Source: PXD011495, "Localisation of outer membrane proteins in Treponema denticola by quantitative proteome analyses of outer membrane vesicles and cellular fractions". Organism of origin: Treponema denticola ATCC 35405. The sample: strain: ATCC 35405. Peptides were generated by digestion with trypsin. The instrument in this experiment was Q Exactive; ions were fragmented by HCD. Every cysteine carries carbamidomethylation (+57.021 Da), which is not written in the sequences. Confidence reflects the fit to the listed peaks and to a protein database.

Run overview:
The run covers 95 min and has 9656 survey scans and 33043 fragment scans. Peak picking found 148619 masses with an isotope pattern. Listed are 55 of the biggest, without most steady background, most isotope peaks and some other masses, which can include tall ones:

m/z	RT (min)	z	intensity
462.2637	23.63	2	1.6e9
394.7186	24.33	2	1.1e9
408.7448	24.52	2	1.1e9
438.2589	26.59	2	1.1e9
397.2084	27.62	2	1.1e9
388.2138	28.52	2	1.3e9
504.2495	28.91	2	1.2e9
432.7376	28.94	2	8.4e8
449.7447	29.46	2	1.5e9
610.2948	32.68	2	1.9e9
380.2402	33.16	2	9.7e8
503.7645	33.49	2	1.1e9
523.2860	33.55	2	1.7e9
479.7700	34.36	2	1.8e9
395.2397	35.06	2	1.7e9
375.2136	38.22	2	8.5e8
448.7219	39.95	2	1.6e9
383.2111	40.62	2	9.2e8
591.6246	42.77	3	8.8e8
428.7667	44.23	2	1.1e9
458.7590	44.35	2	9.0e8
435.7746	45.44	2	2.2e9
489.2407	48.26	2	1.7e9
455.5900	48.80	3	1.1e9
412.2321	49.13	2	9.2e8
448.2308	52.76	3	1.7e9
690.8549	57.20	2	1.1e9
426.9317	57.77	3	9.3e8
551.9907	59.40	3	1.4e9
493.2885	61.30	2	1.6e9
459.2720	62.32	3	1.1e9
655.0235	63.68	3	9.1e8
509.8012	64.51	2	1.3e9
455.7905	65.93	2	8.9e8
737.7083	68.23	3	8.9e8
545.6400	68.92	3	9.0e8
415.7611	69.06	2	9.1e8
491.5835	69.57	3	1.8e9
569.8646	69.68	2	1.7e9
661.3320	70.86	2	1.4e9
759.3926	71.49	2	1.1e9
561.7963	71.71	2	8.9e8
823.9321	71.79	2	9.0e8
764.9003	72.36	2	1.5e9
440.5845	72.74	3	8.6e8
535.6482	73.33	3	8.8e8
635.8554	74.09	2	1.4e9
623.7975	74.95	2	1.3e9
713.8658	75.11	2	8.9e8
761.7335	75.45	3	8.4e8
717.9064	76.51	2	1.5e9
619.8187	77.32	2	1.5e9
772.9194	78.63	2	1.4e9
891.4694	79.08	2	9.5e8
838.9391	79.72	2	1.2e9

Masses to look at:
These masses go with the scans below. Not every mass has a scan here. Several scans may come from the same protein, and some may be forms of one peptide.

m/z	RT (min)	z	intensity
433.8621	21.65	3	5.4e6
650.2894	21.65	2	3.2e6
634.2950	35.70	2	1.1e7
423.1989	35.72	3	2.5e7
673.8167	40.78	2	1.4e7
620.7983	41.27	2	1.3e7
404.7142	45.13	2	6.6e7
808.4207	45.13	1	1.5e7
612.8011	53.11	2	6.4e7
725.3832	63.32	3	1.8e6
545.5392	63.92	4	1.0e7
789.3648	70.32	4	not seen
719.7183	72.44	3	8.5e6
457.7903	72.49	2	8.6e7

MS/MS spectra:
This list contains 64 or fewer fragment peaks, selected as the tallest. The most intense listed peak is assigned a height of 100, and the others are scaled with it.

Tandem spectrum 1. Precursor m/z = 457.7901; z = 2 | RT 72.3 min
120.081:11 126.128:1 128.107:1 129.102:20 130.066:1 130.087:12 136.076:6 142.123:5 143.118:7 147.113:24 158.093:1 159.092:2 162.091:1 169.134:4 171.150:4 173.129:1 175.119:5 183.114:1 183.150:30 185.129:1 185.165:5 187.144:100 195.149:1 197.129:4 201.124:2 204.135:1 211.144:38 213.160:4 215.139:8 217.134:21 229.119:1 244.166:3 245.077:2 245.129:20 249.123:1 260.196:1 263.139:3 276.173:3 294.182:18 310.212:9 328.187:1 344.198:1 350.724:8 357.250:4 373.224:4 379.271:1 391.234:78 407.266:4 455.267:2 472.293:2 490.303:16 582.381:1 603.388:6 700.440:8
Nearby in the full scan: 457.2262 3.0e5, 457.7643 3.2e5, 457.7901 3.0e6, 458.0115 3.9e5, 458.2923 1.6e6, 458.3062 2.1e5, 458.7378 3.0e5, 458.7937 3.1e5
Fragment assignments: {"147.113": "y1", "294.182": "y2", "391.234": "y3", "490.303": "y4", "603.388": "y5", "700.440": "y6", "350.724": "y6(2+)", "407.266": "y7(2+)", "215.139": "b2", "129.102": "y1-18", "130.087": "y1-17", "276.173": "y2-18", "373.224": "y3-18", "472.293": "y4-18", "197.129": "b2-18", "187.144": "a2", "183.150": "internal-LP-28", "185.165": "internal-LV-28", "211.144": "internal-LP", "213.160": "internal-LV", "217.134": "internal-PF-28", "245.129": "internal-PF", "310.212": "internal-PLV", "344.198": "internal-VPF", "120.081": "imm F"}
Peptide call: TLPLVPFK
Confidence: 0.99
Source protein: Oligoendopeptidase F, putative (TDE_2738, Q73J38)

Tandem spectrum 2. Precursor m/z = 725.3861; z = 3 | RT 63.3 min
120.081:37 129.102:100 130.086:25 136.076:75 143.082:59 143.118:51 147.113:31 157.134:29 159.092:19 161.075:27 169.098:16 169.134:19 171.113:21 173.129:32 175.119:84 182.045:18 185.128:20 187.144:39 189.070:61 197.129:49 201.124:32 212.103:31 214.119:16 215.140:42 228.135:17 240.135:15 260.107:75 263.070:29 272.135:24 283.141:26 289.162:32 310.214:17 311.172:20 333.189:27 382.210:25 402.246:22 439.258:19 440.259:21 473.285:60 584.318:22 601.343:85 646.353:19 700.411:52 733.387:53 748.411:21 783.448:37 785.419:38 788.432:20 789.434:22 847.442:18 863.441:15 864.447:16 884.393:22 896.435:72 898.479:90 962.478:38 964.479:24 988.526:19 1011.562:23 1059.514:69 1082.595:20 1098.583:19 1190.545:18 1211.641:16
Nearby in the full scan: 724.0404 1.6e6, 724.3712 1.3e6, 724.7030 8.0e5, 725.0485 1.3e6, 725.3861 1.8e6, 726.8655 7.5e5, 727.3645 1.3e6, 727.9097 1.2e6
Fragment assignments: {"175.119": "y1", "289.162": "y2", "402.246": "y3", "473.285": "y4", "601.343": "y5", "700.411": "y6", "847.442": "y7", "962.478": "y8", "143.082": "b2", "214.119": "b3", "785.419": "b8", "1098.583": "b11", "272.135": "y2-17", "584.318": "y5-17", "783.448": "y7-64", "898.479": "y8-64", "1011.562": "y9-64", "1082.595": "y10-64", "1211.641": "y11-64", "283.141": "b4-18", "382.210": "b5-18"}
Peptide call: AAASVKEQIEAIDM(+15.99)VQAINR as its M+1 isotope
Confidence: 0.99
Source protein: Oligoendopeptidase F, putative (TDE_2738, Q73J38)

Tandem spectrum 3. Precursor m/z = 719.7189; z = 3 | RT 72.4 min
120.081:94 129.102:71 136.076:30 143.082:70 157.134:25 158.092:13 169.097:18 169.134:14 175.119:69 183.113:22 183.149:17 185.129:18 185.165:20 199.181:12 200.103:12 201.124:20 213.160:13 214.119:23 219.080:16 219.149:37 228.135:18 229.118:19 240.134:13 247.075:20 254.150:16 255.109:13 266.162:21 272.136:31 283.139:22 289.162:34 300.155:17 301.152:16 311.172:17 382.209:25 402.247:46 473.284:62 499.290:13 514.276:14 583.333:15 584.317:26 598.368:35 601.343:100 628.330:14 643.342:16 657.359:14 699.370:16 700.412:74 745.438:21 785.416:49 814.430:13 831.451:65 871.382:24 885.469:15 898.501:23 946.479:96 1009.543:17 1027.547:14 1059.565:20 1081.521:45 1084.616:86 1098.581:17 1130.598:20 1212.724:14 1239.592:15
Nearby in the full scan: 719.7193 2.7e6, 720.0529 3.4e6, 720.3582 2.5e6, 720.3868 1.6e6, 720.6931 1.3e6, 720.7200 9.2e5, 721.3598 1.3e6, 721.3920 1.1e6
Fragment assignments: {"175.119": "y1", "289.162": "y2", "402.247": "y3", "473.284": "y4", "601.343": "y5", "700.412": "y6", "831.451": "y7", "946.479": "y8", "1059.565": "y9", "1130.598": "y10", "143.082": "b2", "214.119": "b3", "301.152": "b4", "657.359": "b7", "785.416": "b8", "898.501": "b9", "1027.547": "b10", "514.276": "b10(2+)", "1098.581": "b11", "158.092": "y1-17", "272.136": "y2-17", "584.317": "y5-17", "814.430": "y7-17", "283.139": "b4-18", "382.209": "b5-18", "157.134": "internal-AI-28", "185.129": "internal-AI", "200.103": "internal-QA", "201.124": "internal-ID-28", "219.080": "internal-DM-28", "228.135": "internal-VQ", "229.118": "internal-ID", "247.075": "internal-DM", "300.155": "internal-AID", "499.290": "internal-KEQI"}
Peptide call: AAASVKEQIEAIDMVQAINR
Confidence: 0.99
Source protein: Oligoendopeptidase F, putative (TDE_2738, Q73J38)

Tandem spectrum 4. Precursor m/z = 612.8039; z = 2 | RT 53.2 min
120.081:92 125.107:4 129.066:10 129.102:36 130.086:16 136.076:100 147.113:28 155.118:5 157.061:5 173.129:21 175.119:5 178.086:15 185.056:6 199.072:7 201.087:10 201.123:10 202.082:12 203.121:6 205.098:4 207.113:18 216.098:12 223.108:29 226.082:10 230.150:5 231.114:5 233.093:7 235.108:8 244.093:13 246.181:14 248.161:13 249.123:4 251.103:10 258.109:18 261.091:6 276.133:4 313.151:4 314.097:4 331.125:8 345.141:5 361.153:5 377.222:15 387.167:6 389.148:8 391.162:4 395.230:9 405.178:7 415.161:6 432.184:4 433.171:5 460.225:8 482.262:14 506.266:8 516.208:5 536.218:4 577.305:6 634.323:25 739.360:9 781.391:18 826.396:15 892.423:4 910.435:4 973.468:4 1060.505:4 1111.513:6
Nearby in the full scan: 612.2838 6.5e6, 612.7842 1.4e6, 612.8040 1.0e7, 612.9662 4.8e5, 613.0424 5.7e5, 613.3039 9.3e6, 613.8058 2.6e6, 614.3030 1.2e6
Fragment assignments: {"147.113": "y1", "246.181": "y2", "377.222": "y3", "506.266": "y4", "577.305": "y5", "634.323": "y6", "781.391": "y7", "910.435": "y8", "1111.513": "y10", "201.123": "b2", "129.102": "y1-18", "130.086": "y1-17", "892.423": "y8-18", "173.129": "a2", "258.109": "internal-GAE", "276.133": "internal-FGA", "331.125": "internal-SNE", "389.148": "internal-GAEM", "391.162": "internal-NEF", "405.178": "internal-EFGA", "120.081": "imm F"}
Peptide call: LSNEFGAEMVK
Confidence: 0.99
Source protein: Oligoendopeptidase F, putative (TDE_2738, Q73J38)
Further peaks fit a co-eluting peptide: YSFSGAESFTK/2 at m/z 612.28, with y2 248.161, b2 251.103, y3 395.230, y4 482.262, y7 739.360, y8 826.396, y9 973.468

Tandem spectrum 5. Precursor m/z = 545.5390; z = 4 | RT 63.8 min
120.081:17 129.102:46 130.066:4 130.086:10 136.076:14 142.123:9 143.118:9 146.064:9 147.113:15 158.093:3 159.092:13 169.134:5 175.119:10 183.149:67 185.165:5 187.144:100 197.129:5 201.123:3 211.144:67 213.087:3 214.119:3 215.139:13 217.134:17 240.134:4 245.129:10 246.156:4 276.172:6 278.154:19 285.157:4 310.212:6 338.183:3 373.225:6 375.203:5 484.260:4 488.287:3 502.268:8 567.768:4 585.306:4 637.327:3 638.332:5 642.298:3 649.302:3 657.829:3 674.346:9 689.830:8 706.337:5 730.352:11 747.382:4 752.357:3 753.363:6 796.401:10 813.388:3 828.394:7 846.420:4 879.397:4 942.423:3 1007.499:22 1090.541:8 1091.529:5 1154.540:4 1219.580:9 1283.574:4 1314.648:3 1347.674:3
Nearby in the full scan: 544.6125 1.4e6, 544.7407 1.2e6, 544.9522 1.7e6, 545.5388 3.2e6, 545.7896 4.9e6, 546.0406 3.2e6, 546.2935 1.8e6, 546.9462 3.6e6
Fragment assignments: {"147.113": "y1", "278.154": "y2", "747.382": "y6", "1007.499": "y8", "1154.540": "y9", "1283.574": "y10", "642.298": "y10(2+)", "706.337": "y11(2+)", "828.394": "y13(2+)", "215.139": "b2", "129.102": "y1-18", "130.086": "y1-17", "730.352": "y6-17", "1090.541": "y9-64", "1219.580": "y10-64", "1347.674": "y11-64", "796.401": "y13-64(2+)", "197.129": "b2-18", "187.144": "a2", "310.212": "internal-PLV", "373.225": "internal-PFK", "502.268": "internal-PFKE", "649.302": "internal-PFKEM(+15.99)", "120.081": "imm F", "136.076": "imm Y"}
Peptide call: TLPLVPFKEM(+15.99)PYTRPDMK
Confidence: 0.99
Source protein: Oligoendopeptidase F, putative (TDE_2738, Q73J38)

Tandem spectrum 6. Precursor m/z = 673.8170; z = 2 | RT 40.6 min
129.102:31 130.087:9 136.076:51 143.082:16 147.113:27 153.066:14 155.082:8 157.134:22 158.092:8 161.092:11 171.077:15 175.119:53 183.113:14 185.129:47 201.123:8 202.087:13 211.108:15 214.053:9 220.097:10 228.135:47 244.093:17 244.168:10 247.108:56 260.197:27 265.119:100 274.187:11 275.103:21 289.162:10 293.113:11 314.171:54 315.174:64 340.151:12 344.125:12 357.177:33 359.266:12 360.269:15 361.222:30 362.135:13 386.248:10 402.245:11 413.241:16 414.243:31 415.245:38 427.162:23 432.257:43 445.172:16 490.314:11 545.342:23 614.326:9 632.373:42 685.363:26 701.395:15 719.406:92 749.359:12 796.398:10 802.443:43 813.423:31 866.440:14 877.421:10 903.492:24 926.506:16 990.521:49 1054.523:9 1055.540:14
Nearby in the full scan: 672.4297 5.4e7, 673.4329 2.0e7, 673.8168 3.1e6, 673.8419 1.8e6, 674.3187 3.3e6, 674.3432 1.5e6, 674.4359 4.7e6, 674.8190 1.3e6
Fragment assignments: {"175.119": "y1", "274.187": "y2", "361.222": "y3", "432.257": "y4", "545.342": "y5", "632.373": "y6", "719.406": "y7", "866.440": "y8", "1054.523": "y10", "293.113": "b2", "158.092": "y1-17", "414.243": "y4-18", "701.395": "y7-18", "802.443": "y8-64", "903.492": "y9-64", "990.521": "y10-64", "275.103": "b2-18", "362.135": "b3-18", "265.119": "a2", "136.076": "imm Y"}
Peptide call: EYSTM(+15.99)SSLASVR
Confidence: 0.99
Source protein: Oligoendopeptidase F, putative (TDE_2738, Q73J38)

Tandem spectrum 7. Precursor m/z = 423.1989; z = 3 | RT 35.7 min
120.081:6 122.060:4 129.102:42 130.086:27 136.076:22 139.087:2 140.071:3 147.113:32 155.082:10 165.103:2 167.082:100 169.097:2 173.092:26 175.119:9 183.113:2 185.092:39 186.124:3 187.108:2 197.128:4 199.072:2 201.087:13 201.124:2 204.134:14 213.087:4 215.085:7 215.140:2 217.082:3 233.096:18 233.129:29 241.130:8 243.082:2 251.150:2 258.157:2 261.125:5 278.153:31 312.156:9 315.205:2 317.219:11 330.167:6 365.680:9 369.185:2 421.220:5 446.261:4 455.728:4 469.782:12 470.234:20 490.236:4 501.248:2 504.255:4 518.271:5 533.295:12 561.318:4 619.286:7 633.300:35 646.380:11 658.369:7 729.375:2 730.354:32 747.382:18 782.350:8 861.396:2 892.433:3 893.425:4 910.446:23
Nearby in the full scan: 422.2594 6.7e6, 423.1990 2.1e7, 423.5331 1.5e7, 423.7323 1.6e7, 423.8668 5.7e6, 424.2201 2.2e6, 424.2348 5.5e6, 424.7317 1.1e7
Relative to scan 5, this peptide measures about 911.55 Da lighter. Recurring here: that scan's y1, y2 and y6.
Fragment assignments: {"147.113": "y1", "278.153": "y2", "490.236": "y4", "747.382": "y6", "910.446": "y7", "455.728": "y7(2+)", "504.255": "y8(2+)", "129.102": "y1-18", "130.086": "y1-17", "261.125": "y2-17", "729.375": "y6-18", "730.354": "y6-17", "365.680": "y6-17(2+)", "892.433": "y7-18", "893.425": "y7-17", "243.082": "b2-18", "233.096": "a2", "421.220": "internal-YTR", "470.234": "internal-TRPD", "518.271": "internal-PYTR", "136.076": "imm Y"}
Peptide call: EMPYTRPDMK
Confidence: 0.99
Source protein: Oligoendopeptidase F, putative (TDE_2738, Q73J38)

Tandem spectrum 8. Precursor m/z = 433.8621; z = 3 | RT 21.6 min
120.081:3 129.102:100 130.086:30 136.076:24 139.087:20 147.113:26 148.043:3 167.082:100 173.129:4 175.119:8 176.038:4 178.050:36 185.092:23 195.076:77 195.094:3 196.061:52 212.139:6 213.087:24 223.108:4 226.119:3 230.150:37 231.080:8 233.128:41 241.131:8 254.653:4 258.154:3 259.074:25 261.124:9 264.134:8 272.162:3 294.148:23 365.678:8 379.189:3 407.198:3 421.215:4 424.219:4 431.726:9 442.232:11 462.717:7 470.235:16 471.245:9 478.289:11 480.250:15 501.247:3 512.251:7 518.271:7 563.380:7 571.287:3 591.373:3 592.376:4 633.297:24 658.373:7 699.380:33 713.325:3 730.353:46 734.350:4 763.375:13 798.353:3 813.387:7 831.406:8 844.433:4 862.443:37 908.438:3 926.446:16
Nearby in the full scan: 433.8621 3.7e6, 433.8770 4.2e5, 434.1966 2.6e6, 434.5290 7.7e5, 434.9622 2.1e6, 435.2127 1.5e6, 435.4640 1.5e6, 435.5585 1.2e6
Fragment assignments: {"147.113": "y1", "294.148": "y2", "763.375": "y6", "926.446": "y7", "512.251": "y8(2+)", "129.102": "y1-18", "130.086": "y1-17", "230.150": "y2-64", "442.232": "y4-64", "699.380": "y6-64", "862.443": "y7-64", "908.438": "y7-18", "480.250": "y8-64(2+)", "213.087": "b2-64", "259.074": "b2-18", "730.353": "b6-64", "136.076": "imm Y"}
Peptide call: EM(+15.99)PYTRPDM(+15.99)K
Confidence: 0.99
Source protein: Oligoendopeptidase F, putative (TDE_2738, Q73J38)

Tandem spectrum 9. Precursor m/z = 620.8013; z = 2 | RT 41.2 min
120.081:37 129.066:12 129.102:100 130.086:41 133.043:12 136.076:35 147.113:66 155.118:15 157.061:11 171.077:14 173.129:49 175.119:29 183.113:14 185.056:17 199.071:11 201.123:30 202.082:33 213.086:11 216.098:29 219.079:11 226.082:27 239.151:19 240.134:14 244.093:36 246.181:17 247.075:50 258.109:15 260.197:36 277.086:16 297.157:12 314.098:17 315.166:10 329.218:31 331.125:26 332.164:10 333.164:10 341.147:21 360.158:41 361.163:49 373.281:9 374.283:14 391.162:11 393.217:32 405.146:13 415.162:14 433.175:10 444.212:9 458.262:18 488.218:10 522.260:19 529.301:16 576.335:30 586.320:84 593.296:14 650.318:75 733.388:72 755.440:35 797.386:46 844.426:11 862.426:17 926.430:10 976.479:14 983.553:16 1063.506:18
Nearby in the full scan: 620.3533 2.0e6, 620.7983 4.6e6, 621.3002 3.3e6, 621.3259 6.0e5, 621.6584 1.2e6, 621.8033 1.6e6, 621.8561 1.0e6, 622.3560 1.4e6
Relative to scan 4, the neutral mass is about 15.99 Da heavier. Shared peaks include scan 4's b2, y1 and y2. Shifted by that mass: scan 4's y3 to 393.217, y4 to 522.260, y5 to 593.296, y6 to 650.318, y7 to 797.386.
Fragment assignments: {"147.113": "y1", "246.181": "y2", "393.217": "y3", "522.260": "y4", "593.296": "y5", "650.318": "y6", "797.386": "y7", "926.430": "y8", "201.123": "b2", "315.166": "b3", "444.212": "b4", "129.102": "y1-18", "130.086": "y1-17", "329.218": "y3-64", "458.262": "y4-64", "529.301": "y5-64", "586.320": "y6-64", "733.388": "y7-64", "862.426": "y8-64", "976.479": "y9-64", "1063.506": "y10-64", "183.113": "b2-18", "173.129": "a2", "258.109": "internal-GAE", "331.125": "internal-SNE", "391.162": "internal-NEF", "405.146": "internal-GAEM(+15.99)", "120.081": "imm F"}
Peptide call: LSNEFGAEM(+15.99)VK
Confidence: 0.99
Source protein: Oligoendopeptidase F, putative (TDE_2738, Q73J38)

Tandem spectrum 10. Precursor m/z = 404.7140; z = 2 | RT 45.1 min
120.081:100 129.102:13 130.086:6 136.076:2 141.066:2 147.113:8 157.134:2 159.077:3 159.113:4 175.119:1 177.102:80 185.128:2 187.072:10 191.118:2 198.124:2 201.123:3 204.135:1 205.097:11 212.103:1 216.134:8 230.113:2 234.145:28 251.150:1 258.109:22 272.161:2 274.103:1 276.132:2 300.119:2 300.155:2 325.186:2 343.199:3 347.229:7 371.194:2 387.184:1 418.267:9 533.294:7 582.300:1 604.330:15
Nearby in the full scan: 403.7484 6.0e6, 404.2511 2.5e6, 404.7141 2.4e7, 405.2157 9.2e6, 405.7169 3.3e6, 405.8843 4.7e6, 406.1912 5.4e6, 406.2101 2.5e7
Fragment assignments: {"147.113": "y1", "234.145": "y2", "347.229": "y3", "418.267": "y4", "533.294": "y5", "604.330": "y6", "205.097": "b2", "276.132": "b3", "129.102": "y1-18", "130.086": "y1-17", "216.134": "y2-18", "201.123": "y4-17(2+)", "177.102": "a2", "157.134": "internal-AL-28", "159.077": "internal-AD-28", "185.128": "internal-AL", "187.072": "internal-AD", "258.109": "internal-ADA", "272.161": "internal-ALS", "300.155": "internal-DAL", "371.194": "internal-ADAL", "120.081": "imm F"}
Peptide call: GFADALSK
Confidence: 0.99
Source protein: Oligoendopeptidase F, putative (TDE_2738, Q73J38)

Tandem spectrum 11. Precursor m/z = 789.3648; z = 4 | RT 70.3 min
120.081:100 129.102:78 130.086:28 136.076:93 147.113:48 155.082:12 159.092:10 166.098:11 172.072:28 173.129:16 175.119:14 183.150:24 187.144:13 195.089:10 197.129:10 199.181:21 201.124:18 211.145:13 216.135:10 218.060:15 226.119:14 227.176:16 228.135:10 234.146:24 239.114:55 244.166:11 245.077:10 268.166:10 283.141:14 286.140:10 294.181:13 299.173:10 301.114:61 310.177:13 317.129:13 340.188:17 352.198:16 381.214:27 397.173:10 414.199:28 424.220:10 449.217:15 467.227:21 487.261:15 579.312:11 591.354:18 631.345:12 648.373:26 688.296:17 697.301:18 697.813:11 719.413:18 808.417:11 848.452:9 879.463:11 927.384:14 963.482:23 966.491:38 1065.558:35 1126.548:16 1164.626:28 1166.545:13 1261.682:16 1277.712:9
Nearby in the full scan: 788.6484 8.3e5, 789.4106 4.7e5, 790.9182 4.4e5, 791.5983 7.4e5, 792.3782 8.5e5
Fragment assignments: {"147.113": "y1", "234.146": "y2", "381.214": "y3", "591.354": "y5", "648.373": "y6", "719.413": "y7", "848.452": "y8", "963.482": "y9", "1126.548": "y10", "239.114": "b2", "352.198": "b3", "467.227": "b4", "697.301": "b11(2+)", "129.102": "y1-18", "130.086": "y1-17", "216.135": "y2-18", "631.345": "y6-17", "449.217": "b4-18", "688.296": "b11-18(2+)", "155.082": "internal-GP", "183.150": "internal-PL-28", "211.145": "internal-PL", "226.119": "internal-AGP", "245.077": "internal-DE", "268.166": "internal-GPL", "120.081": "imm F", "136.076": "imm Y"}
Peptide call: HTIDTRDEFYDKENDFYDEAGPLFSK as its M+2 isotope
Confidence: 0.95
Source protein: Oligoendopeptidase F, putative (TDE_2738, Q73J38)

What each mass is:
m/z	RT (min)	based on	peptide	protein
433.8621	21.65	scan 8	EM(+15.99)PYTRPDM(+15.99)K	Oligoendopeptidase F, putative (Q73J38)
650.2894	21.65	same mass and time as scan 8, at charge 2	EM(+15.99)PYTRPDM(+15.99)K	Oligoendopeptidase F, putative (Q73J38)
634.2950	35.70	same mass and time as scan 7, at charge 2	EMPYTRPDMK	Oligoendopeptidase F, putative (Q73J38)
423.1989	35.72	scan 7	EMPYTRPDMK	Oligoendopeptidase F, putative (Q73J38)
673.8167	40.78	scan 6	EYSTM(+15.99)SSLASVR	Oligoendopeptidase F, putative (Q73J38)
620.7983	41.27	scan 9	LSNEFGAEM(+15.99)VK	Oligoendopeptidase F, putative (Q73J38)
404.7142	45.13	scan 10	GFADALSK	Oligoendopeptidase F, putative (Q73J38)
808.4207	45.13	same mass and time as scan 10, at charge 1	GFADALSK	Oligoendopeptidase F, putative (Q73J38)
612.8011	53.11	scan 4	LSNEFGAEMVK	Oligoendopeptidase F, putative (Q73J38)
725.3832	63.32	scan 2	AAASVKEQIEAIDM(+15.99)VQAINR as its M+1 isotope	Oligoendopeptidase F, putative (Q73J38)
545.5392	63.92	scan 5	TLPLVPFKEM(+15.99)PYTRPDMK	Oligoendopeptidase F, putative (Q73J38)
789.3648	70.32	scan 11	HTIDTRDEFYDKENDFYDEAGPLFSK as its M+2 isotope	Oligoendopeptidase F, putative (Q73J38)
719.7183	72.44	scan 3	AAASVKEQIEAIDMVQAINR	Oligoendopeptidase F, putative (Q73J38)
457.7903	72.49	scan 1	TLPLVPFK	Oligoendopeptidase F, putative (Q73J38)

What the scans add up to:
- Scans 1, 2, 3, 4, 5, 6, 7, 8, 9, 10 and 11: 8 peptides of Oligoendopeptidase F, putative (TDE_2738, Q73J38). These scans cover residues 9-26, 31-38 and 41-109 of its 576 residues.